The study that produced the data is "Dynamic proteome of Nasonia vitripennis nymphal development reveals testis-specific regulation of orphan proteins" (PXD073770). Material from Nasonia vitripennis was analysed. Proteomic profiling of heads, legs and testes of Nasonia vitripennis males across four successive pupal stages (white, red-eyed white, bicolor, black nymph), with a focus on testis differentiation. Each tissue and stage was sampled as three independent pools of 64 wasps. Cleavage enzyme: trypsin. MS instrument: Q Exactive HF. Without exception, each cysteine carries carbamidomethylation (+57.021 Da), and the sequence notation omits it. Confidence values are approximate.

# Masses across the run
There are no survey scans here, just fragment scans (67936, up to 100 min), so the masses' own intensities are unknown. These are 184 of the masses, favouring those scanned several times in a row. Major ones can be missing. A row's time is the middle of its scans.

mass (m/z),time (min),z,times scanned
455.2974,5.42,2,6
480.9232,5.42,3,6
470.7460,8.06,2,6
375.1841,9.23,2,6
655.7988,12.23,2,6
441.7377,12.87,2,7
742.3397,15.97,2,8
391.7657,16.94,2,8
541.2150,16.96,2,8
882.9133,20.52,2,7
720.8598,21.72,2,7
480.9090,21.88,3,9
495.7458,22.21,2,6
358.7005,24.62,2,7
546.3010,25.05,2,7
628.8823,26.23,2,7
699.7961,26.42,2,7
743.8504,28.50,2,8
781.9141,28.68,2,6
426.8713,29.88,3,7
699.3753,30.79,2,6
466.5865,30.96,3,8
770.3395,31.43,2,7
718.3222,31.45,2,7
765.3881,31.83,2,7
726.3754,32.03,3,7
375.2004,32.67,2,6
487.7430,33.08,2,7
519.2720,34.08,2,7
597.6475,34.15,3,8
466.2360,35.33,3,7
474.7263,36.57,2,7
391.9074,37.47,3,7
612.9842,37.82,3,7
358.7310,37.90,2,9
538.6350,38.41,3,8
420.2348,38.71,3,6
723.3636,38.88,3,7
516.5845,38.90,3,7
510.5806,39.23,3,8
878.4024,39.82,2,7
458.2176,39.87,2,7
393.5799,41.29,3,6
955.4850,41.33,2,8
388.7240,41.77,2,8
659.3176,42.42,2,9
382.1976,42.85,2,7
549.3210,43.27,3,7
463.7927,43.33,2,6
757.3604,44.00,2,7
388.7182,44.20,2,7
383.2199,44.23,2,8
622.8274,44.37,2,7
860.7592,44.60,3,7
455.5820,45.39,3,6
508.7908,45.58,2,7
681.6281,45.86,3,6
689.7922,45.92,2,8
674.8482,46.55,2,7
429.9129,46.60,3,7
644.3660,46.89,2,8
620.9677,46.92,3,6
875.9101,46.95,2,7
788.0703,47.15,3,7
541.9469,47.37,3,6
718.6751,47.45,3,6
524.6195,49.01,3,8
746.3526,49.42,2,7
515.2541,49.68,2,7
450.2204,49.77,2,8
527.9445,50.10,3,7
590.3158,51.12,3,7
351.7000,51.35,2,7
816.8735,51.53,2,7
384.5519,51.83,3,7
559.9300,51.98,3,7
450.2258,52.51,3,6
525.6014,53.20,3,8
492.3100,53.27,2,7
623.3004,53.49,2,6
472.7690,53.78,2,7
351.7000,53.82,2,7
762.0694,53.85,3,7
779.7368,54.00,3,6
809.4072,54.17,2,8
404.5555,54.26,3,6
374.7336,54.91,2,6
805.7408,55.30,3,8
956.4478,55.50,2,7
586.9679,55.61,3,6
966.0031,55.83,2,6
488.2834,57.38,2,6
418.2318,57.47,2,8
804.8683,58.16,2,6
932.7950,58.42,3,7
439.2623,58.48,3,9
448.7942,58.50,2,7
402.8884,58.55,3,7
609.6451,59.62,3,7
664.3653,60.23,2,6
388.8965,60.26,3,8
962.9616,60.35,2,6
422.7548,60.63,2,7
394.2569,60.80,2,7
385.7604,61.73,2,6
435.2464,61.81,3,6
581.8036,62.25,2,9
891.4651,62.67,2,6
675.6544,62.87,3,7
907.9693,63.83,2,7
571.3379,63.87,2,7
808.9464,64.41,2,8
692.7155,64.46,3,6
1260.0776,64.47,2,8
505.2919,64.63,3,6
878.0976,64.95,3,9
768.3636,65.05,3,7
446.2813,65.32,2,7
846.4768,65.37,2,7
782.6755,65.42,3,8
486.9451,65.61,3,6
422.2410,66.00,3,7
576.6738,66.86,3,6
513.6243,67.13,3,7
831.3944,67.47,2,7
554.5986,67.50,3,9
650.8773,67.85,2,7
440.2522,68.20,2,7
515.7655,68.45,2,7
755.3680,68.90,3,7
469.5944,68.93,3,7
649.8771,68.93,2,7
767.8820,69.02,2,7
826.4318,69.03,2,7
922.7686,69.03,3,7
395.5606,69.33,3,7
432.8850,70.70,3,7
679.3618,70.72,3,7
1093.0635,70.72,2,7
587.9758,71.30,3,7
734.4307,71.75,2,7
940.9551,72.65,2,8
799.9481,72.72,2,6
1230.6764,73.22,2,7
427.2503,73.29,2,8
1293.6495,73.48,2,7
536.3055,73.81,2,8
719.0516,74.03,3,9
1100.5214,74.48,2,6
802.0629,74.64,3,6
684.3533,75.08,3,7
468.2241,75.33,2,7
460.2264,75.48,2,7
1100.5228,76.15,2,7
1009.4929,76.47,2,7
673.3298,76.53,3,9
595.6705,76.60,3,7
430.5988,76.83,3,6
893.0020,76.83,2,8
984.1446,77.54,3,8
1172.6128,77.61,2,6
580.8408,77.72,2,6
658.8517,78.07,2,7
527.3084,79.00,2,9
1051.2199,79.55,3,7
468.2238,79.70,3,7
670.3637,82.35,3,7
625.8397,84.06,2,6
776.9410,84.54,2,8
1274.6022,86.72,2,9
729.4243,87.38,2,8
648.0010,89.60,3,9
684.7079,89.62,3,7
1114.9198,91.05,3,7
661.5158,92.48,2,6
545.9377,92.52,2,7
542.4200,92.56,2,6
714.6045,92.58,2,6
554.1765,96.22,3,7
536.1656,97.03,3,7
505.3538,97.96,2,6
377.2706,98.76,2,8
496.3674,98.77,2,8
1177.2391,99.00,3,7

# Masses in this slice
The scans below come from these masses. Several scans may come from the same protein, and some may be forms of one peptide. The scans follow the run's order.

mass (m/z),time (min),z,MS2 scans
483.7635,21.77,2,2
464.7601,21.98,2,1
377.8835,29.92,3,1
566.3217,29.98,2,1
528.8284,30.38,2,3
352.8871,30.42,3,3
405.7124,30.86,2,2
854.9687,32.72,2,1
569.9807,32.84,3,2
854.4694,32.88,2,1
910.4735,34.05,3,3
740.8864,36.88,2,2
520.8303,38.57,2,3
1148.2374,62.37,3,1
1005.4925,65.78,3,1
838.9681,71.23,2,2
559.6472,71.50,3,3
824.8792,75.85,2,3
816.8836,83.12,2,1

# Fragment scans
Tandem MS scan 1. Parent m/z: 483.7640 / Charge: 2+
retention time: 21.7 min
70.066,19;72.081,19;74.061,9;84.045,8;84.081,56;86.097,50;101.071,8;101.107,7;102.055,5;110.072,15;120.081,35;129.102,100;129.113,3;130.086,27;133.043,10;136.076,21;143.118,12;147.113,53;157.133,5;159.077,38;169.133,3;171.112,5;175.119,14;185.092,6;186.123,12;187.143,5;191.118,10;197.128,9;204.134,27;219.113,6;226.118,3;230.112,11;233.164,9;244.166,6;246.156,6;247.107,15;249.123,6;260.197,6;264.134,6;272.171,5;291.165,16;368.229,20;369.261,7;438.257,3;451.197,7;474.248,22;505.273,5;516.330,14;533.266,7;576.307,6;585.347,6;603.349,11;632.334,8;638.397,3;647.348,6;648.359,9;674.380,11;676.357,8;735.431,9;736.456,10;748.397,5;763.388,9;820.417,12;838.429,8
Possible peptides:
* RVLFCSGK (confident, 99%)
From: 2-oxoglutarate dehydrogenase complex component E1 (A0A7M7QUE5)
Peak assignments: {"y1-H2O": 129.102, "imm(K-NH3)": 84.081, "y1": 147.113, "imm(L/I)": 86.097, "imm(F)": 120.081, "y1-NH3": 130.086, "y2": 204.134, "imm(V)": 72.081, "y3": 291.165, "b4": 516.330, "b7": 820.417, "y2-H2O": 186.123, "imm(C(cam))": 133.043, "b6": 763.388, "b5": 676.357, "b3": 369.261, "imm(K)": 101.107, "y4": 451.197, "a1": 129.113}
Looks chimeric with: AFTAAASTAR/2 at m/z 483.75, with y1 175.119, b2 219.113, y2 246.156, y5 505.273, y6 576.307, y7 647.348, y8 748.397

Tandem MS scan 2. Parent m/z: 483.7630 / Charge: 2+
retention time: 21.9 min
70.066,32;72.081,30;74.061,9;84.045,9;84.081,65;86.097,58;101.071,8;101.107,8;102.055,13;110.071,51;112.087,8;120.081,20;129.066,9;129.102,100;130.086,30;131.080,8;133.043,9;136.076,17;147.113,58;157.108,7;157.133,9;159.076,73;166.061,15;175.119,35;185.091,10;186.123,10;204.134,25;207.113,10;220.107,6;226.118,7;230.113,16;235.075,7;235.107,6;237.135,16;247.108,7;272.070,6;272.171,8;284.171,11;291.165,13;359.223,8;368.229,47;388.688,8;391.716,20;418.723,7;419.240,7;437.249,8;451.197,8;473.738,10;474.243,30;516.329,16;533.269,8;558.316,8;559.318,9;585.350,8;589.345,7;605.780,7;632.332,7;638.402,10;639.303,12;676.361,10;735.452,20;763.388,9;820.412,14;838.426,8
The same precursor as scan 1 and at about the same time. Shared peaks include scan 1's b4, b5, b6, b7, y1, y2, y3 and y4.
Possible peptides:
* RVLFCSGK (confident, 99%)
From: 2-oxoglutarate dehydrogenase complex component E1 (A0A7M7QUE5)
Peak assignments: {"y1-H2O": 129.102, "imm(K-NH3)": 84.081, "imm(L/I)": 86.097, "y1": 147.113, "y1-NH3": 130.086, "imm(V)": 72.081, "y2": 204.134, "imm(F)": 120.081, "b4": 516.329, "b7": 820.412, "y3": 291.165, "b5": 676.361, "y2-H2O": 186.123, "b6": 763.388, "imm(C(cam))": 133.043, "imm(R-NH3)": 112.087, "y4": 451.197, "imm(K)": 101.107}

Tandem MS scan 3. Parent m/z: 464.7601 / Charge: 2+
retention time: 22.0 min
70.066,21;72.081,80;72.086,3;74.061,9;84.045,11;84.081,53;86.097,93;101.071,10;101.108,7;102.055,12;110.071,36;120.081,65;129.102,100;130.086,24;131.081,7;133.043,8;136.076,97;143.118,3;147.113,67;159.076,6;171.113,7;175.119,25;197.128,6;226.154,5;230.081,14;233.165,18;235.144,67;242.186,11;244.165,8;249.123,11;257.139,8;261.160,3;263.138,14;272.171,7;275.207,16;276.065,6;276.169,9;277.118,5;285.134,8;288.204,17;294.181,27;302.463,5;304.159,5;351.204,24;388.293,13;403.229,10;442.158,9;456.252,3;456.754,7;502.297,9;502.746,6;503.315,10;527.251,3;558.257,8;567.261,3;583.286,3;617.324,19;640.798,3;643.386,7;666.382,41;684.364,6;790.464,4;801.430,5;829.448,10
Possible peptides:
* VYYDIKK (confident, 99%)
From: 2-oxoglutarate dehydrogenase complex component E1 (A0A7M7QUE5)
Peak assignments: {"y1-H2O": 129.102, "imm(Y)": 136.076, "imm(L/I)": 86.097, "imm(V)": 72.081, "a2": 235.144, "y1": 147.113, "imm(K-NH3)": 84.081, "y5": 666.382, "y1-NH3": 130.086, "y2": 275.207, "b2": 263.138, "y3": 388.293, "internal IK": 242.186, "y6": 829.448, "y4": 503.315, "internal YYD": 442.158, "imm(K)": 101.108}

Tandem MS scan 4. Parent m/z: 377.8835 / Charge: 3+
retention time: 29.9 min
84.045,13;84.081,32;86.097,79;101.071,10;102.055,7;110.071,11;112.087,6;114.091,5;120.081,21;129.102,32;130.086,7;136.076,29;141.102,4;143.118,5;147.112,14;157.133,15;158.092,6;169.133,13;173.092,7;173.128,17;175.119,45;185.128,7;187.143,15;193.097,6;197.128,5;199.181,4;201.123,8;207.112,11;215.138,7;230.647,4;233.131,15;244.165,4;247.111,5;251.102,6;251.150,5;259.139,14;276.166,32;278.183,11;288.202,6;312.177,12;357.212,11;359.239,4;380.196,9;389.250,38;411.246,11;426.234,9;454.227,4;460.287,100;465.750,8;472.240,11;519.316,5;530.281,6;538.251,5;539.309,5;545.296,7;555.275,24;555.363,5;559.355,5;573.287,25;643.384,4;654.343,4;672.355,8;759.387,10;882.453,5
Possible peptides:
* KLDDTVAITR (confident, 99%)
From: 2-oxoglutarate dehydrogenase complex component E1 (A0A7M7QUE5)
Peak assignments: {"y4": 460.287, "imm(L/I)": 86.097, "y1": 175.119, "y3": 389.250, "y2": 276.166, "imm(K-NH3)": 84.081, "b5": 573.287, "b5-H2O": 555.275, "internal TV-CO": 173.128, "internal IT-CO": 187.143, "internal AI-CO": 157.133, "y2-NH3": 259.139, "b3": 357.212, "b4": 472.240, "b6": 672.355, "internal TV": 201.123, "internal AI": 185.128, "internal IT": 215.138, "a5": 545.296, "y1-NH3": 158.092, "imm(R-NH3)": 112.087, "internal IT-H2O": 197.128, "y5": 559.355, "b4-H2O": 454.227, "b6-H2O": 654.343, "y4^2": 230.647}

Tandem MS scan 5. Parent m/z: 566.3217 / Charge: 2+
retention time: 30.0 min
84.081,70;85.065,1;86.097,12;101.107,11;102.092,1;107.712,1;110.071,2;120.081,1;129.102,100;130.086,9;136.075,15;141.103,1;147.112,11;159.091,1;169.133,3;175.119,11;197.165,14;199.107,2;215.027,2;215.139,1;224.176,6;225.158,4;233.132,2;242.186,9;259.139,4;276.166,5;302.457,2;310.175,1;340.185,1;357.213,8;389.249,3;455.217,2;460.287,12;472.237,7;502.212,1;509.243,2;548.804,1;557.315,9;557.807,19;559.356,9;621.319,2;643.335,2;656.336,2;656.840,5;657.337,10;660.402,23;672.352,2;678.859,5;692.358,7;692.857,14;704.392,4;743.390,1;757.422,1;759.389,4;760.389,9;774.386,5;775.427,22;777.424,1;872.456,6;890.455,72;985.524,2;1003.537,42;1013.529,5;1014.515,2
The same neutral mass as scan 4, in a different charge state and at about the same time. The peaks in common include scan 4's b3, b4, b6, y1, y2, y3, y4 and y5.
Possible peptides:
* KLDDTVAITR (confident, 99%)
From: 2-oxoglutarate dehydrogenase complex component E1 (A0A7M7QUE5)
Peak assignments: {"y8": 890.455, "imm(K-NH3)": 84.081, "y9": 1003.537, "y6": 660.402, "y7": 775.427, "precursor-NH3^2": 557.807, "y4": 460.287, "imm(L/I)": 86.097, "a1": 101.107, "y1": 175.119, "b2": 242.186, "y5": 559.356, "precursor-H2O^2": 557.315, "b3": 357.213, "b4": 472.237, "b2-H2O": 224.176, "y2": 276.166, "y2-NH3": 259.139, "b2-NH3": 225.158, "y3": 389.249, "b4-NH3": 455.217, "y9-H2O": 985.524, "b6": 672.352, "b3-NH3": 340.185, "y7-H2O": 757.422, "b7": 743.390, "internal IT": 215.139}

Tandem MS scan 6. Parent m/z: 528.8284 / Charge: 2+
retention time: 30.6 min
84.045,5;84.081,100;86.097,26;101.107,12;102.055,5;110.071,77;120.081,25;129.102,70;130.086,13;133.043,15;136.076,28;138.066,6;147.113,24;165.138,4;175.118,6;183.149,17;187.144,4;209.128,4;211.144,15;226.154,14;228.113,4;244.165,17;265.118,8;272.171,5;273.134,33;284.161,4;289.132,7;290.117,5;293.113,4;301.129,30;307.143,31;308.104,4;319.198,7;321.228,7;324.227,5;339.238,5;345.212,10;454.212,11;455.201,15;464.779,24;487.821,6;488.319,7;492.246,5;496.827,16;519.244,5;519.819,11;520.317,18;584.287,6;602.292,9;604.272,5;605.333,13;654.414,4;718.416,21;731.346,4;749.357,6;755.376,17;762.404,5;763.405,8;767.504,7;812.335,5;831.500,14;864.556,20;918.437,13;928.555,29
Possible peptides:
* KPLILM(+15.99)TPK (confident, 99%)
From: 2-oxoglutarate dehydrogenase complex component E1 (A0A7M7QUE5)
Peak assignments: {"imm(K-NH3)": 84.081, "y1-H2O": 129.102, "y8": 928.555, "imm(L/I)": 86.097, "y8^2": 464.779, "y1": 147.113, "y6": 718.416, "y8-CH4SO": 864.556, "precursor-NH3^2": 520.317, "y2": 244.165, "precursor-CH4SO^2": 496.827, "b2": 226.154, "y7": 831.500, "y5": 605.333, "y1-NH3": 130.086, "a1": 101.107, "precursor-H2O^2": 519.819, "y3": 345.212, "b3-H2O": 321.228, "y7-CH4SO": 767.504, "internal PLI": 324.227, "y4": 492.246, "b3": 339.238, "b2-NH3": 209.128, "y6-CH4SO": 654.414}
Looks chimeric with: HYSTLFCK/2 at m/z 528.25, with b2 301.129, y2 307.143, y3 454.212, b5 602.292, b6 749.357, y6 755.376, y7 918.437

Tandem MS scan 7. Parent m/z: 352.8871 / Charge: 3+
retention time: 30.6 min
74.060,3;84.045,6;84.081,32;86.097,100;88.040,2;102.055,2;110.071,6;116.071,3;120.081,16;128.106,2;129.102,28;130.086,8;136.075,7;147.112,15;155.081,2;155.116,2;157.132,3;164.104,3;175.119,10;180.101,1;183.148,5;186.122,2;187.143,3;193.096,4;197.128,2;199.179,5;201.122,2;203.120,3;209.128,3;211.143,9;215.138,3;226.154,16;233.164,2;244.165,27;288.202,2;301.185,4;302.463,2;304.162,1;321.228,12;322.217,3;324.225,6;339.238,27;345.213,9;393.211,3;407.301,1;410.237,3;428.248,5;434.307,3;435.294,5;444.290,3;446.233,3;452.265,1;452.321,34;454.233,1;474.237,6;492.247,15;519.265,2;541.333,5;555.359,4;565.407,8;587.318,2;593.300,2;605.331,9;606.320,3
The same neutral mass as scan 6, in a different charge state and at about the same time. Recurring here: that scan's b2, b3, y1, y2, y3, y4 and y5.
Possible peptides:
* KPLILM(+15.99)TPK (confident, 99%)
From: 2-oxoglutarate dehydrogenase complex component E1 (A0A7M7QUE5)
Peak assignments: {"imm(L/I)": 86.097, "b4": 452.321, "imm(K-NH3)": 84.081, "y1-H2O": 129.102, "b3": 339.238, "y2": 244.165, "b2": 226.154, "y1": 147.112, "y4": 492.247, "b3-H2O": 321.228, "y3": 345.213, "internal PL": 211.143, "y5": 605.331, "b5": 565.407, "y1-NH3": 130.086, "y4-H2O": 474.237, "internal PLI": 324.225, "internal PL-CO": 183.148, "y4-CH4SO": 428.248, "y5-CH4SO": 541.333, "b4-NH3": 435.294, "b2-NH3": 209.128, "y3-H2O^2": 164.104, "y1^2": 74.060, "b4-H2O": 434.307, "y5-H2O": 587.318}

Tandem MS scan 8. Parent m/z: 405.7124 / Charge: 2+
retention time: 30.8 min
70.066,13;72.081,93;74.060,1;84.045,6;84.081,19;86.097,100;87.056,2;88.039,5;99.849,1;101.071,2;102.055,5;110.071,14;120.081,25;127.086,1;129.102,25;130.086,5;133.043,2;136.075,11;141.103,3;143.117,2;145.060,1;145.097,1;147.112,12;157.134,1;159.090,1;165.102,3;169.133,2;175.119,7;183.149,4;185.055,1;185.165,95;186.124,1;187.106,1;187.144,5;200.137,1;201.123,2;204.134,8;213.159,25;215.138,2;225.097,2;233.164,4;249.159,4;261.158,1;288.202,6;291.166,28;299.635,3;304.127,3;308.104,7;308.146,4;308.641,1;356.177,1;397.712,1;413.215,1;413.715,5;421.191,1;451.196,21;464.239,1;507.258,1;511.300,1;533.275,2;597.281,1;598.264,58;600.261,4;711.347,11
Against scan 2, the neutral mass is about 156.10 Da lighter. Shared peaks include that scan's y1, y2, y3 and y4.
Possible peptides:
* VLFCSGK (confident, 99%)
From: 2-oxoglutarate dehydrogenase complex component E1 (A0A7M7QUE5)
Peak assignments: {"imm(L/I)": 86.097, "a2": 185.165, "imm(V)": 72.081, "y5": 598.264, "y3": 291.166, "imm(F)": 120.081, "y1-H2O": 129.102, "b2": 213.159, "y4": 451.196, "imm(K-NH3)": 84.081, "y1": 147.112, "y6": 711.347, "y2": 204.134, "internal FC": 308.104, "y1-NH3": 130.086, "internal LF-CO": 233.164, "y5^2": 299.635, "imm(C(cam))": 133.043, "y2-H2O": 186.124, "y2-NH3": 187.106, "internal SG": 145.060, "internal LFC": 421.191, "internal LF": 261.158, "y6^2": 356.177}

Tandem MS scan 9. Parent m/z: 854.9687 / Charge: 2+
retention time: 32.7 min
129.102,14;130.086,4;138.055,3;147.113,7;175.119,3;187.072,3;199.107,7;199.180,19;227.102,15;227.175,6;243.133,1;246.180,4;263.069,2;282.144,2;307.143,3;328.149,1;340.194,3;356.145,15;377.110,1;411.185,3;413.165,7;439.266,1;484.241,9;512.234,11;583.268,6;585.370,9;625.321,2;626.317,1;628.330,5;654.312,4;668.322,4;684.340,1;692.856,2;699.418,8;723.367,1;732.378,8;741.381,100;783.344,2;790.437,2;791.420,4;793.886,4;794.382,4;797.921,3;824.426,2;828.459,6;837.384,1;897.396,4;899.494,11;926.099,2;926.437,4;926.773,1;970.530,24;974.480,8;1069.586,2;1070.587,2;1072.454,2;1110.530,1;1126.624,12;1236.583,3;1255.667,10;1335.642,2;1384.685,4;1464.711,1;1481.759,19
Possible peptides:
* IIPEEGVAAENPNKVK with an M+1 precursor (confident, 99%)
From: 2-oxoglutarate dehydrogenase complex component E1 (A0A7M7QUE5)
Peak assignments: {"y14^2": 741.381, "y9": 970.530, "a2": 199.180, "y14": 1481.759, "internal PE": 227.102, "internal PEE": 356.145, "y1-H2O": 129.102, "y11": 1126.624, "internal PEEGV": 512.234, "y8": 899.494, "y12": 1255.667, "y5": 585.370, "y14-H2O^2": 732.378, "y6": 699.418, "internal PE-CO": 199.107, "internal PEEG": 413.165, "y1": 147.113, "b2": 227.175, "internal PEEGVA": 583.268, "y7": 828.459, "y12^2": 628.330, "b8-H2O": 791.420, "y1-NH3": 130.086, "y2": 246.180, "y13": 1384.685, "y15^2": 797.921, "internal EG": 187.072, "y10 M+1": 1070.587, "y13^2": 692.856, "y10": 1069.586, "y14-NH3": 1464.711, "b14-NH3^2": 723.367, "internal PNKV": 439.266, "y13-NH3^2": 684.340}

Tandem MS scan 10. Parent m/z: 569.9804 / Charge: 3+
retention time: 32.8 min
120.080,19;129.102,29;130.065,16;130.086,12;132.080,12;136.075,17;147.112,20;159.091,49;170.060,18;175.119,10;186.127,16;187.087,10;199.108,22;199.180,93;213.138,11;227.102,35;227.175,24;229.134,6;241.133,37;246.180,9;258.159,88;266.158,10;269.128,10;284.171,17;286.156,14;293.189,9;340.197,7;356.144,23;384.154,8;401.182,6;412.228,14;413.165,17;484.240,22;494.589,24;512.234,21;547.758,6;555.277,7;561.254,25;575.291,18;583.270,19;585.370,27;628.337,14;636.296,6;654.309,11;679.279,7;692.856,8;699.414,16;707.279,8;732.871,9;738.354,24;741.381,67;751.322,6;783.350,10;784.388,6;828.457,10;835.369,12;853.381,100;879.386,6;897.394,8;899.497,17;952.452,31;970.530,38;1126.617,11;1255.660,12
Possible peptides:
* IIPEEGVAAENPNKVK (confident, 99%)
From: 2-oxoglutarate dehydrogenase complex component E1 (A0A7M7QUE5)
Peak assignments: {"a2": 199.180, "y14^2": 741.381, "y9": 970.530, "y1-H2O": 129.102, "y5": 585.370, "b2": 227.175, "y14^3": 494.589, "internal PEE": 356.144, "internal PEEGV": 512.234, "y1": 147.112, "internal PEEGVA": 583.270, "y8": 899.497, "internal PEEG": 413.165, "y6": 699.414, "y12^2": 628.337, "y1-NH3": 130.086, "y12": 1255.660, "y11": 1126.617, "y7": 828.457, "y2": 246.180, "y14-NH3^2": 732.871, "y5^2": 293.189, "y13^2": 692.856, "internal PNK": 340.197}
Looks chimeric with: WVDYYGAHK/2 at m/z 569.77, with y2 284.171, b2 286.156, b3 401.182, y4 412.228, y5 575.291, y6 738.354, y7 853.381, y8 952.452

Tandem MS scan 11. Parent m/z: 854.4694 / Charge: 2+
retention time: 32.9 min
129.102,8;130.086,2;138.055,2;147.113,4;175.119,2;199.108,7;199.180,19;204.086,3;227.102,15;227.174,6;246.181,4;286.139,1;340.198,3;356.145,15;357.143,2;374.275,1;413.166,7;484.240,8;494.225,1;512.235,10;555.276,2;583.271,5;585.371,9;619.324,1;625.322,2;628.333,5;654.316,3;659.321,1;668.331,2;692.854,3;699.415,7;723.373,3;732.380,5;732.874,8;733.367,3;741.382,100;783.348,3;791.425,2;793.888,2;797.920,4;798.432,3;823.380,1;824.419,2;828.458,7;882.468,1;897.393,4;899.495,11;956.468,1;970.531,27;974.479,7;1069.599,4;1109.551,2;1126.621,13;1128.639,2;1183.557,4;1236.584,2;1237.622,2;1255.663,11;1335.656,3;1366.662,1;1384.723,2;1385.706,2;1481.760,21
Same neutral mass as scan 10, in a different charge state and at about the same time. The peaks in common include scan 10's y7, y8, y9, y11, y12, y12^2, y13^2 and y14^2.
Possible peptides:
* IIPEEGVAAENPNKVK (confident, 99%)
From: 2-oxoglutarate dehydrogenase complex component E1 (A0A7M7QUE5)
Peak assignments: {"y14^2": 741.382, "y9": 970.531, "y14": 1481.760, "a2": 199.180, "internal PE": 227.102, "internal PEE": 356.145, "y11": 1126.621, "y8": 899.495, "y12": 1255.663, "internal PEEGV": 512.235, "y5": 585.371, "y14-NH3^2": 732.874, "y1-H2O": 129.102, "y6": 699.415, "internal PE-CO": 199.108, "internal PEEG": 413.166, "y7": 828.458, "b2": 227.174, "internal PEEGVA": 583.271, "y14-H2O^2": 732.380, "y12^2": 628.333, "y10": 1069.599, "y1": 147.113, "y15^2": 797.920, "y2": 246.181, "internal PNK": 340.198, "y13^2": 692.854, "b14-NH3^2": 723.373, "b8-H2O": 791.425, "y1-NH3": 130.086, "y3": 374.275, "y8-NH3": 882.468, "y12-H2O^2": 619.324, "internal EGV": 286.139}

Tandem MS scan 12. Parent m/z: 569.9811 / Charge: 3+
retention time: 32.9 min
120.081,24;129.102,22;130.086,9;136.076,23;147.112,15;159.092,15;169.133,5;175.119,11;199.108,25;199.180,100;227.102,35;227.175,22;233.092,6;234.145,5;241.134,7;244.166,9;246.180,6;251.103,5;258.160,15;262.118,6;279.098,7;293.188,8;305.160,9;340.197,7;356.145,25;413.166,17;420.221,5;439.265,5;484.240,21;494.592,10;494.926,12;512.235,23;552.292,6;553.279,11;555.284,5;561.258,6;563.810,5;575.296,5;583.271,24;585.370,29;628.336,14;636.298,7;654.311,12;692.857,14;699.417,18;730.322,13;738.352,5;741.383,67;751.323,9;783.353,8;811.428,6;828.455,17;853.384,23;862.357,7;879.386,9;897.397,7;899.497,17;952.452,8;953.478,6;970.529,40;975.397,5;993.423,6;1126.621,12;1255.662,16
Same precursor as scan 10 and at about the same time. Shared peaks include that scan's y8, y9, y11, y12, y12^2, y13^2, y14^2 and y14^3.
Possible peptides:
* IIPEEGVAAENPNKVK (confident, 99%)
From: 2-oxoglutarate dehydrogenase complex component E1 (A0A7M7QUE5)
Peak assignments: {"a2": 199.180, "y14^2": 741.383, "y9": 970.529, "internal PE": 227.102, "y5": 585.370, "internal PEE": 356.145, "internal PE-CO": 199.108, "internal PEEGVA": 583.271, "internal PEEGV": 512.235, "y1-H2O": 129.102, "b2": 227.175, "y6": 699.417, "y8": 899.497, "y7": 828.455, "internal PEEG": 413.166, "y12": 1255.662, "y1": 147.112, "y12^2": 628.336, "y13^2": 692.857, "y14^3 M+1": 494.926, "y11": 1126.621, "y14^3": 494.592, "y1-NH3": 130.086, "y5^2": 293.188, "internal PNK": 340.197, "y7-NH3": 811.428, "y2": 246.180, "internal PNKV": 439.265, "y11^2": 563.810}
Looks chimeric with: WVDYYGAHK/2 at m/z 569.77, with y5 575.296, y6 738.352, y7 853.384, y8 952.452

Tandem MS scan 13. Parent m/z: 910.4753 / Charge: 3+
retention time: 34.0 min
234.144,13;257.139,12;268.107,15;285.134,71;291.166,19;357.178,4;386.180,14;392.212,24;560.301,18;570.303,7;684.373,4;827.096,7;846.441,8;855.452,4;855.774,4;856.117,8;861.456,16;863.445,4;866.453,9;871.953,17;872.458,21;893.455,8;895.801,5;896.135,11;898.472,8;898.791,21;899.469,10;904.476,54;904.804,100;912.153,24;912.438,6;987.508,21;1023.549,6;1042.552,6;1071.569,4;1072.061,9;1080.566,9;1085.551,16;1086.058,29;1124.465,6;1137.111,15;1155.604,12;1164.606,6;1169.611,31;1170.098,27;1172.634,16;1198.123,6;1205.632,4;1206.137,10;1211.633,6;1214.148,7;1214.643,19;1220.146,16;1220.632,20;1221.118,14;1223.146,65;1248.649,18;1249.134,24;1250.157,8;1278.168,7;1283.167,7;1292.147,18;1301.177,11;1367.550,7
Possible peptides:
* FHTALNGTRPISYAGRPTAASPATGSK (fairly confident, 90%)
From: 2-oxoglutarate dehydrogenase complex component E1 (A0A7M7QUE5)
Peak assignments: {"precursor-NH3^3": 904.804, "b2": 285.134, "y25^2": 1223.146, "precursor-H2O^3": 904.476, "b23^2": 1169.611, "b21^2 M+1": 1086.058, "y4": 392.212, "y10-H2O": 872.458, "y11": 987.508, "y25-NH3^2": 1214.643, "y3": 291.166, "b25^2": 1248.649, "y6": 560.301, "b26^2": 1292.147, "b16^2": 871.953, "b21^2": 1085.551, "y24^2": 1172.634, "y26^3": 861.456, "b24^2": 1220.146, "y23^2": 1137.111, "b3": 386.180, "y2": 234.144, "a2": 257.139, "y22-NH3^2": 1072.061, "y22^2": 1080.566, "y18^2": 866.453, "b26-H2O^2": 1283.167, "b5": 570.303, "y25-H2O^2": 1214.148, "y21^2": 1023.549, "b24-NH3^2": 1211.633, "internal SPAT": 357.178, "b16-NH3^2": 863.445, "y22-H2O^2": 1071.569}

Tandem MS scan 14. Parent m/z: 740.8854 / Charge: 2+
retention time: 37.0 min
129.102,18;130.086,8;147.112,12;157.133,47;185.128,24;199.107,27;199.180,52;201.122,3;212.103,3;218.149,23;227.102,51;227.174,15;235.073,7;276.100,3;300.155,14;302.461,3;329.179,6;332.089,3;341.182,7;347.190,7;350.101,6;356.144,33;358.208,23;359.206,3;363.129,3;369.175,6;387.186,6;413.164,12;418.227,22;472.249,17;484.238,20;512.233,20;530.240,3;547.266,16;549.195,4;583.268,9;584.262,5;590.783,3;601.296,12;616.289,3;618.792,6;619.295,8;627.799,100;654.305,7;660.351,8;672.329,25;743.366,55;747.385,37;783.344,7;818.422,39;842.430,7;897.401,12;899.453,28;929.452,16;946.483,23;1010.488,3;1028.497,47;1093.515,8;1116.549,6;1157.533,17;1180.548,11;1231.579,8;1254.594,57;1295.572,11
Compared with scan 10, the neutral mass is about 227.16 Da lighter. The peaks in common include that scan's b2 and y1. Moved by the same mass: that scan's y5 to 358.208 (y3 here), y6 to 472.249 (y4 here), y7 to 601.296 (y5 here), y8 to 672.329 (y6 here), y9 to 743.366 (y7 here).
Possible peptides:
* IIPEEGVAAENPNK (confident, 99%)
From: 2-oxoglutarate dehydrogenase complex component E1 (A0A7M7QUE5)
Peak assignments: {"y12^2": 627.799, "y12": 1254.594, "y7": 743.366, "a2": 199.180, "internal PE": 227.102, "y10": 1028.497, "internal PEE": 356.144, "y9": 899.453, "internal PE-CO": 199.107, "y6": 672.329, "y3": 358.208, "internal PEEGV": 512.233, "y1-H2O": 129.102, "y11": 1157.533, "y4": 472.249, "b2": 227.174, "y1": 147.112, "internal PEEG": 413.164, "y5": 601.296, "internal PEEGVA": 583.268, "y12-H2O^2 M+1": 619.295, "y1-NH3": 130.086, "y8": 842.430, "y3-NH3": 341.182, "y12-H2O^2": 618.792, "y5-NH3": 584.262, "y10-H2O": 1010.488, "internal NP": 212.103}
Looks chimeric with: ALDSM(+15.99)QASLEAEAK/2 at m/z 740.35, with b2 185.128, y2 218.149, b3 300.155, y3 347.190, b4 387.186, y4 418.227, y5 547.266, y6 660.351, y7 747.385, y8 818.422, y9 946.483, y10 1093.515, y11 1180.548, y12 1295.572

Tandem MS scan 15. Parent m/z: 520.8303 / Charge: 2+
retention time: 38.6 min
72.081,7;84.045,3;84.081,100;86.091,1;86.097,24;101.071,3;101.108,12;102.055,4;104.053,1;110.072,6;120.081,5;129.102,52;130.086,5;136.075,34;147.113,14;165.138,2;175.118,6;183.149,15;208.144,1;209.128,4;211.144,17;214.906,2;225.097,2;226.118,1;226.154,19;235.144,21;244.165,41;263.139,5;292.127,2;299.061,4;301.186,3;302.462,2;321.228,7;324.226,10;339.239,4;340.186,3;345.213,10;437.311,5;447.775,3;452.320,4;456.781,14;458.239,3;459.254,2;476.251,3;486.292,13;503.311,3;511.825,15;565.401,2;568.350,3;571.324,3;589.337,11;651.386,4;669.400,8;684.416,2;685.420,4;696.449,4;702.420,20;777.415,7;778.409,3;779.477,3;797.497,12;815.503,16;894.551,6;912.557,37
Relative to scan 7, this peptide measures about 15.99 Da lighter. Shared peaks include that scan's b2, b3, b4, b5, y1, y2 and y3. Shifted by that mass: scan 7's y4 to 476.251, y5 to 589.337.
Possible peptides:
* KPLILMTPK (confident, 99%)
From: 2-oxoglutarate dehydrogenase complex component E1 (A0A7M7QUE5)
Peak assignments: {"imm(K-NH3)": 84.081, "y1-H2O": 129.102, "y2": 244.165, "y8": 912.557, "imm(L/I)": 86.097, "y6": 702.420, "b2": 226.154, "internal PL": 211.144, "y7": 815.503, "internal PL-CO": 183.149, "precursor-H2O^2": 511.825, "y1": 147.113, "y8^2": 456.781, "b7": 797.497, "a1": 101.108, "y5": 589.337, "y3": 345.213, "internal PLI": 324.226, "internal PLILMT": 669.400, "b3-H2O": 321.228, "b8": 894.551, "y1-NH3": 130.086, "internal PLIL": 437.311, "b3": 339.239, "b2-NH3": 209.128, "b4": 452.320, "b6": 696.449, "internal PLILM": 568.350, "y4-H2O": 458.239, "y4": 476.251, "y5-H2O": 571.324, "b7-H2O": 779.477, "b8^2": 447.775, "y6-H2O": 684.416, "b5": 565.401, "b2-H2O": 208.144, "imm(M)": 104.053}

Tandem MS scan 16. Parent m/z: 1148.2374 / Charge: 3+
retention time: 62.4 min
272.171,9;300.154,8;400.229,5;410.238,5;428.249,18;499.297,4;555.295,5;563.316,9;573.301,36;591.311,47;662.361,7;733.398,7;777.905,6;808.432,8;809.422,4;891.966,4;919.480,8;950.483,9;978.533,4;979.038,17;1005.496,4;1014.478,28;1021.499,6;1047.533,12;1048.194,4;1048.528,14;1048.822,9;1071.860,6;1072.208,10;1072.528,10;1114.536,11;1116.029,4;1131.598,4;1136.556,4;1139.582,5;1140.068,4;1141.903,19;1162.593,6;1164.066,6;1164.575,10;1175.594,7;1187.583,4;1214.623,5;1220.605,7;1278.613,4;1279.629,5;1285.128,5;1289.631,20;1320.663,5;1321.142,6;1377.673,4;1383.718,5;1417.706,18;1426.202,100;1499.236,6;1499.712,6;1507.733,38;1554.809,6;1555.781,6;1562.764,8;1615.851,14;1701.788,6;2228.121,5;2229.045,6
Possible peptides:
* EVAKYPNAELVWTQEEHKNQGAWAYVQPR with an M+1 precursor (confident, 99%)
From: 2-oxoglutarate dehydrogenase complex component E1 (A0A7M7QUE5)
Peak assignments: {"y24^2": 1426.202, "b5": 591.311, "y25^2": 1507.733, "b5-H2O": 573.301, "y11": 1289.631, "precursor-H2O^3": 1141.903, "b4": 428.249, "y12": 1417.706, "y9 M+1": 1048.528, "y9": 1047.533, "y18^2": 1114.536, "y19^2 M+1": 1164.575, "a5": 563.316, "y2": 272.171, "b3": 300.154, "y7": 919.480, "y26-H2O^2": 1562.764, "y5": 662.361, "y20^2": 1220.605, "y6": 733.398, "y10": 1175.594, "y17^2": 1021.499, "y25-NH3^2": 1499.236, "y13^2": 777.905, "y13": 1554.809, "y27^3": 1071.860, "y19^2": 1164.066, "y22^2": 1320.663, "y3": 400.229, "y21^2": 1285.128, "b4-H2O": 410.238, "b11": 1214.623, "y4": 499.297, "y23^2": 1377.673}

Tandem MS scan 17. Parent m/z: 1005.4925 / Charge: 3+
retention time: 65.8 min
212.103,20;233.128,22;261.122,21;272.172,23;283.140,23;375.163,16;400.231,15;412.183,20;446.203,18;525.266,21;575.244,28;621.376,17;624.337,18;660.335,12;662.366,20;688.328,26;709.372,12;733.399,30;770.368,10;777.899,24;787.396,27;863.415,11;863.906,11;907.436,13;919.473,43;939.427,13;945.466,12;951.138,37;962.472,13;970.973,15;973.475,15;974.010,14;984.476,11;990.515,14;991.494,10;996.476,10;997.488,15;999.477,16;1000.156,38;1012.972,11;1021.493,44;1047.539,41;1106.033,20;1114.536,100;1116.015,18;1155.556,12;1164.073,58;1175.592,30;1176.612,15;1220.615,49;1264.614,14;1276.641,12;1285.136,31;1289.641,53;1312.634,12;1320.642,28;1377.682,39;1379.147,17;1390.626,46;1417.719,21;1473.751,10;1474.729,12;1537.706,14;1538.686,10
Possible peptides:
* YPNAELVWTQEEHKNQGAWAYVQPR (confident, 99%)
From: 2-oxoglutarate dehydrogenase complex component E1 (A0A7M7QUE5)
Peak assignments: {"y18^2": 1114.536, "y19^2": 1164.073, "y11": 1289.641, "y20^2": 1220.615, "y17^2": 1021.493, "y7": 919.473, "y9": 1047.539, "y23^2": 1377.682, "y24^3": 951.138, "y21^2": 1285.136, "y10": 1175.592, "y6": 733.399, "y22^2": 1320.642, "b5": 575.244, "b7": 787.396, "b6": 688.328, "y13^2": 777.899, "internal PNA": 283.140, "y2": 272.172, "a2": 233.128, "b2": 261.122, "y12": 1417.719, "internal PNAEL": 525.266, "y18-NH3^2": 1106.033, "internal PNAE": 412.183, "internal PN": 212.103, "y5": 662.366, "internal PNAELV": 624.337, "b4": 446.203, "precursor-H2O^3": 999.477, "b3": 375.163, "y3": 400.231, "y16^2": 970.973, "b8": 973.475, "y8": 990.515, "y16-NH3^2": 962.472, "y12^2": 709.372, "a6": 660.335, "y19-NH3^2": 1155.556, "b16^2": 984.476, "b17^2": 1012.972, "b14^2": 863.415, "b7-NH3": 770.368}

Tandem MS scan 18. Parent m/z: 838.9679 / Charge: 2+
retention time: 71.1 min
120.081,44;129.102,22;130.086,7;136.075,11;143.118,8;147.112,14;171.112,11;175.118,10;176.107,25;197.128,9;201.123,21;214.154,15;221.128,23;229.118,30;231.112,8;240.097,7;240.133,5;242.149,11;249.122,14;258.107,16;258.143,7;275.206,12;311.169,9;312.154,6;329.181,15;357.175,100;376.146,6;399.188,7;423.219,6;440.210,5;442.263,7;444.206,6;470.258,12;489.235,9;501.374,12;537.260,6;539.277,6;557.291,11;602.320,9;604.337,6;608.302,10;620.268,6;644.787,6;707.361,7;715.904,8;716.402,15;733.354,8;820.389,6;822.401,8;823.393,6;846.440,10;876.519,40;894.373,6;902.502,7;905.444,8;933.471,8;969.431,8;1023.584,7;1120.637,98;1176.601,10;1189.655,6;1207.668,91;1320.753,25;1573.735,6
Possible peptides:
* VEQISPFPYDLIKK (confident, 99%)
From: 2-oxoglutarate dehydrogenase complex component E1 (A0A7M7QUE5)
Peak assignments: {"b3": 357.175, "y9": 1120.637, "y10": 1207.668, "imm(F)": 120.081, "y7": 876.519, "b2": 229.118, "y11": 1320.753, "y1-H2O": 129.102, "a2": 201.123, "internal EQ": 258.107, "internal QI-CO": 214.154, "y12-NH3^2": 716.402, "a3": 329.181, "y1": 147.112, "b4": 470.258, "y2": 275.206, "y4": 501.374, "imm(Y)": 136.075, "internal QI": 242.149, "b5": 557.291, "internal PYDLI": 602.320, "internal PYDL": 489.235, "internal PFPYDL": 733.354, "y12-H2O^2": 715.904, "internal EQ-H2O": 240.097, "y1-NH3": 130.086, "a4": 442.263, "y8": 1023.584, "internal PFPYD": 620.268, "y10^2": 604.337, "internal PYD": 376.146, "y10-H2O": 1189.655, "b5-H2O": 539.277}

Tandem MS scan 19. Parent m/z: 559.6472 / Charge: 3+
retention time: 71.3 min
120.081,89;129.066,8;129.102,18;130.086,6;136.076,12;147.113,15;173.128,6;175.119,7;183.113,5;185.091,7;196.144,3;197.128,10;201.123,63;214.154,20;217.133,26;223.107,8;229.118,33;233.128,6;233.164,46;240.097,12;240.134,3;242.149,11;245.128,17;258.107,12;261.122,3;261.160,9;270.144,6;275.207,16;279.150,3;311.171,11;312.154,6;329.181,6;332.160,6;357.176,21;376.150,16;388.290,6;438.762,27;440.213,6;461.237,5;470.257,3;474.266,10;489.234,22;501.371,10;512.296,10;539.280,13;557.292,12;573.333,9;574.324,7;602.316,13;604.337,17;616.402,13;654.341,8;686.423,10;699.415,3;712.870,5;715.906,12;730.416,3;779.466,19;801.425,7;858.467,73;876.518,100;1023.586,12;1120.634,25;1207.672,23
The same neutral mass as scan 18, in a different charge state and at about the same time. Recurring here: scan 18's y1, y2, y4, y7, y8, y9, y10 and y10^2.
Possible peptides:
* VEQISPFPYDLIKK (confident, 99%)
From: 2-oxoglutarate dehydrogenase complex component E1 (A0A7M7QUE5)
Peak assignments: {"y7": 876.518, "imm(F)": 120.081, "a2": 201.123, "b2": 229.118, "y7^2": 438.762, "internal PF-CO": 217.133, "y9": 1120.634, "y10": 1207.672, "internal PYDL": 489.234, "b3": 357.176, "internal QI-CO": 214.154, "y6": 779.466, "y1-H2O": 129.102, "internal PF": 245.128, "y10^2": 604.337, "internal PYD": 376.150, "y2": 275.207, "y1": 147.113, "b5-H2O": 539.280, "internal PYDLI": 602.316, "y5": 616.402, "internal EQ": 258.107, "b5": 557.292, "y8": 1023.586, "y12-H2O^2": 715.906, "imm(Y)": 136.076, "internal EQ-H2O": 240.097, "internal QI": 242.149, "y4": 501.371, "y8^2": 512.296, "b6": 654.341, "internal SP": 185.091, "y1-NH3": 130.086, "internal SPF": 332.160, "y3": 388.290, "internal PY-CO": 233.128, "a3": 329.181, "internal PYDLIK": 730.416, "b4": 470.257, "internal PY": 261.122}

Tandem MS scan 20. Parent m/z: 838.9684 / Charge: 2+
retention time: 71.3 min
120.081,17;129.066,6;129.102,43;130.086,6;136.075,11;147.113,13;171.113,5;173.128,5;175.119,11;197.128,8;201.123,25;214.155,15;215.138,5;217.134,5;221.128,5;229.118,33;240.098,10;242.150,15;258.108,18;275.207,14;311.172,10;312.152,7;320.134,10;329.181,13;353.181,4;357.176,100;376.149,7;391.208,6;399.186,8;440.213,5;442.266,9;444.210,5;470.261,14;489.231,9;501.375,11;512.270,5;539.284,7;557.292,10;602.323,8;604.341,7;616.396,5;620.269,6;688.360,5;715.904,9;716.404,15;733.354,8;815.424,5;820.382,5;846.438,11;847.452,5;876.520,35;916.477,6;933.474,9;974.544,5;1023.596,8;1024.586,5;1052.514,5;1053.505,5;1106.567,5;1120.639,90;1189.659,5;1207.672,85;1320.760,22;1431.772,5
Same precursor as scan 18 and at about the same time. Recurring here: scan 18's y2, y4, y7, y8, y9, y10, y10^2 and y11.
Possible peptides:
* VEQISPFPYDLIKK (confident, 99%)
From: 2-oxoglutarate dehydrogenase complex component E1 (A0A7M7QUE5)
Peak assignments: {"b3": 357.176, "y9": 1120.639, "y10": 1207.672, "y1-H2O": 129.102, "y7": 876.520, "b2": 229.118, "a2": 201.123, "y11": 1320.760, "internal EQ": 258.108, "imm(F)": 120.081, "internal QI-CO": 214.155, "y12-NH3^2": 716.404, "internal QI": 242.150, "b4": 470.261, "y2": 275.207, "a3": 329.181, "y1": 147.113, "y4": 501.375, "imm(Y)": 136.075, "internal EQ-H2O": 240.098, "b5": 557.292, "y12-H2O^2": 715.904, "internal PYDL": 489.231, "a4": 442.266, "y8": 1023.596, "internal PFPYDL": 733.354, "y10^2": 604.341, "b5-H2O": 539.284, "internal PYD": 376.149, "internal PFPYD": 620.269, "y1-NH3": 130.086, "y10-H2O": 1189.659, "y5": 616.396, "y12-NH3": 1431.772}

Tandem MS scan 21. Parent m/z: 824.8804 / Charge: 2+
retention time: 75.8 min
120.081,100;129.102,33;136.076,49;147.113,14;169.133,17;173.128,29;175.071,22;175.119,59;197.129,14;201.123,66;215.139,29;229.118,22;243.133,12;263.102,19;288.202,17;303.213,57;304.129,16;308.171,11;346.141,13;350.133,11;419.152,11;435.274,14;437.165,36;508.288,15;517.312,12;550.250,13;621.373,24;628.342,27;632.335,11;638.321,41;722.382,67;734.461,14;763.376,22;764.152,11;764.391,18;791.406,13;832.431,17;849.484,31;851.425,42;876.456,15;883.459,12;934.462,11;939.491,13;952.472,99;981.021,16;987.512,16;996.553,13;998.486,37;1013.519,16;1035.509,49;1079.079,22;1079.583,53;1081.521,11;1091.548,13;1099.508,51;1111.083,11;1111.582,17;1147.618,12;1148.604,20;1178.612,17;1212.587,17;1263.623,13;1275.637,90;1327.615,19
Possible peptides:
* SSFDLM(+15.99)TEGTEFLR (confident, 99%)
From: 2-oxoglutarate dehydrogenase complex component E1 (A0A7M7QUE5)
Peak assignments: {"imm(F)": 120.081, "y8": 952.472, "y6": 722.382, "y1": 175.119, "y9": 1099.508, "y9-CH4SO": 1035.509, "y7": 851.425, "b4": 437.165, "b2": 175.071, "y11": 1327.615, "y2": 288.202, "y10": 1212.587, "b3-H2O": 304.129, "y3": 435.274, "y11-CH4SO": 1263.623, "b5": 550.250, "internal SFD": 350.133, "b4-H2O": 419.152, "y8-H2O": 934.462}

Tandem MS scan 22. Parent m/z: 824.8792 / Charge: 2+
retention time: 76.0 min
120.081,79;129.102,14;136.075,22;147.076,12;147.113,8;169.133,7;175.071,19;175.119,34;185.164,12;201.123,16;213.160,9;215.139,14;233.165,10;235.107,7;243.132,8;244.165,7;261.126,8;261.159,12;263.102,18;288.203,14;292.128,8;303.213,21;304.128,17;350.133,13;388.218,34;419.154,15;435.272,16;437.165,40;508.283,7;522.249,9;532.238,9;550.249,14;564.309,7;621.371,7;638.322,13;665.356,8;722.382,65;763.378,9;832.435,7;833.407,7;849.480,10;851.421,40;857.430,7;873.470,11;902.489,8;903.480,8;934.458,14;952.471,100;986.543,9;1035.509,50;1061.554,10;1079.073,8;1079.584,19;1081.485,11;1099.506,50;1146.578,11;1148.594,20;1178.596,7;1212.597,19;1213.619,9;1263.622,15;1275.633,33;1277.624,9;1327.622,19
The same precursor as scan 21 and at about the same time. The peaks in common include scan 21's y2, y3, y6, y7, y8, y9, y10 and y11.
Possible peptides:
* SSFDLM(+15.99)TEGTEFLR (confident, 99%)
From: 2-oxoglutarate dehydrogenase complex component E1 (A0A7M7QUE5)
Peak assignments: {"y8": 952.471, "imm(F)": 120.081, "y6": 722.382, "y9-CH4SO": 1035.509, "y9": 1099.506, "y7": 851.421, "b4": 437.165, "y1": 175.119, "y10-CH4SO": 1148.594, "y10": 1212.597, "b2": 175.071, "y11": 1327.622, "internal FD": 263.102, "b3-H2O": 304.128, "y3": 435.272, "b4-H2O": 419.154, "y11-CH4SO": 1263.622, "y8-H2O": 934.458, "b5": 550.249, "y2": 288.203, "internal SFD": 350.133, "a2": 147.076, "internal FL": 261.159, "y9-H2O": 1081.485, "internal FL-CO": 233.165, "b5-H2O": 532.238, "internal LM(+15.99)": 261.126, "y5": 665.356, "y4": 564.309, "internal SF": 235.107, "y7-H2O": 833.407}

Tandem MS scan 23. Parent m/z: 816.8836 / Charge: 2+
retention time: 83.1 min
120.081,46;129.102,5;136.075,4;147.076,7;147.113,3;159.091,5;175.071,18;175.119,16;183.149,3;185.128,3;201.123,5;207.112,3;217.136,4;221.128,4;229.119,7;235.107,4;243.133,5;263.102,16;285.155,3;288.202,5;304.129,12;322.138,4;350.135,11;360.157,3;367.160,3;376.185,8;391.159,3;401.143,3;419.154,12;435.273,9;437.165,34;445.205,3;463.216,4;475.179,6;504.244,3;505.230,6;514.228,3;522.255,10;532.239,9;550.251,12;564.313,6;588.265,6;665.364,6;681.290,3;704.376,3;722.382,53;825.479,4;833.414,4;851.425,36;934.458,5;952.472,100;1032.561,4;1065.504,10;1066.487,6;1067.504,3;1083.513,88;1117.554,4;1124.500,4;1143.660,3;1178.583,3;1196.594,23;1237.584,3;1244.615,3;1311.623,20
Compared with scan 22, this peptide measures about 15.99 Da lighter. Recurring here: that scan's y1, y2, y3, y4, y5, y6, y7 and y8. Moved by the same mass: scan 22's y9 to 1083.513, y10 to 1196.594, y11 to 1311.623.
Possible peptides:
* SSFDLMTEGTEFLR (confident, 99%)
From: 2-oxoglutarate dehydrogenase complex component E1 (A0A7M7QUE5)
Peak assignments: {"y8": 952.472, "y9": 1083.513, "y6": 722.382, "imm(F)": 120.081, "y7": 851.425, "b4": 437.165, "y10": 1196.594, "y11": 1311.623, "b2": 175.071, "internal FD": 263.102, "y1": 175.119, "b5": 550.251, "b3-H2O": 304.129, "b4-H2O": 419.154, "internal SFD": 350.135, "y9-H2O": 1065.504, "a5": 522.255, "b5-H2O": 532.239, "y3": 435.273, "internal FDL": 376.185, "a2": 147.076, "internal DL": 229.119, "y5": 665.364, "y4": 564.313, "y9-NH3": 1066.487, "y8-H2O": 934.458, "internal DL-CO": 201.123, "y2": 288.202, "internal SFDL": 463.216, "internal SF": 235.107, "b3": 322.138, "y7-H2O": 833.414, "y10-H2O": 1178.583, "internal DLM": 360.157, "y6-H2O": 704.376, "internal SF-CO": 207.112, "b6": 681.290}

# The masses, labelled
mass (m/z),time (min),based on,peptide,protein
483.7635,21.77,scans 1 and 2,RVLFCSGK,2-oxoglutarate dehydrogenase complex component E1 (A0A7M7QUE5)
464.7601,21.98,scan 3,VYYDIKK,2-oxoglutarate dehydrogenase complex component E1 (A0A7M7QUE5)
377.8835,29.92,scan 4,KLDDTVAITR,2-oxoglutarate dehydrogenase complex component E1 (A0A7M7QUE5)
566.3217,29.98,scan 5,KLDDTVAITR,2-oxoglutarate dehydrogenase complex component E1 (A0A7M7QUE5)
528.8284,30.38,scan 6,KPLILM(+15.99)TPK,2-oxoglutarate dehydrogenase complex component E1 (A0A7M7QUE5)
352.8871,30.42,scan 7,KPLILM(+15.99)TPK,2-oxoglutarate dehydrogenase complex component E1 (A0A7M7QUE5)
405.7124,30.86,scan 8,VLFCSGK,2-oxoglutarate dehydrogenase complex component E1 (A0A7M7QUE5)
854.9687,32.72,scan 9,IIPEEGVAAENPNKVK with an M+1 precursor,2-oxoglutarate dehydrogenase complex component E1 (A0A7M7QUE5)
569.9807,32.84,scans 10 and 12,IIPEEGVAAENPNKVK,2-oxoglutarate dehydrogenase complex component E1 (A0A7M7QUE5)
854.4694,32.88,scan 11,IIPEEGVAAENPNKVK,2-oxoglutarate dehydrogenase complex component E1 (A0A7M7QUE5)
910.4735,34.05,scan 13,FHTALNGTRPISYAGRPTAASPATGSK,2-oxoglutarate dehydrogenase complex component E1 (A0A7M7QUE5)
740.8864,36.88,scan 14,IIPEEGVAAENPNK,2-oxoglutarate dehydrogenase complex component E1 (A0A7M7QUE5)
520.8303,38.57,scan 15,KPLILMTPK,2-oxoglutarate dehydrogenase complex component E1 (A0A7M7QUE5)
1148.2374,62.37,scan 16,EVAKYPNAELVWTQEEHKNQGAWAYVQPR with an M+1 precursor,2-oxoglutarate dehydrogenase complex component E1 (A0A7M7QUE5)
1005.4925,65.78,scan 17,YPNAELVWTQEEHKNQGAWAYVQPR,2-oxoglutarate dehydrogenase complex component E1 (A0A7M7QUE5)
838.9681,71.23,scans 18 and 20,VEQISPFPYDLIKK,2-oxoglutarate dehydrogenase complex component E1 (A0A7M7QUE5)
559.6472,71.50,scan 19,VEQISPFPYDLIKK,2-oxoglutarate dehydrogenase complex component E1 (A0A7M7QUE5)
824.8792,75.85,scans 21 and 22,SSFDLM(+15.99)TEGTEFLR,2-oxoglutarate dehydrogenase complex component E1 (A0A7M7QUE5)
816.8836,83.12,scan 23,SSFDLMTEGTEFLR,2-oxoglutarate dehydrogenase complex component E1 (A0A7M7QUE5)

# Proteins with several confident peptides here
- Scans 1, 2, 3, 4, 5, 6, 7, 8, 9, 10, 11, 12, 13, 14, 15, 16, 17, 18, 19, 20, 21, 22 and 23: 12 peptides of 2-oxoglutarate dehydrogenase complex component E1 (A0A7M7QUE5). These scans cover residues 863-871, 881-925 and 931-1010 of its 1027 residues.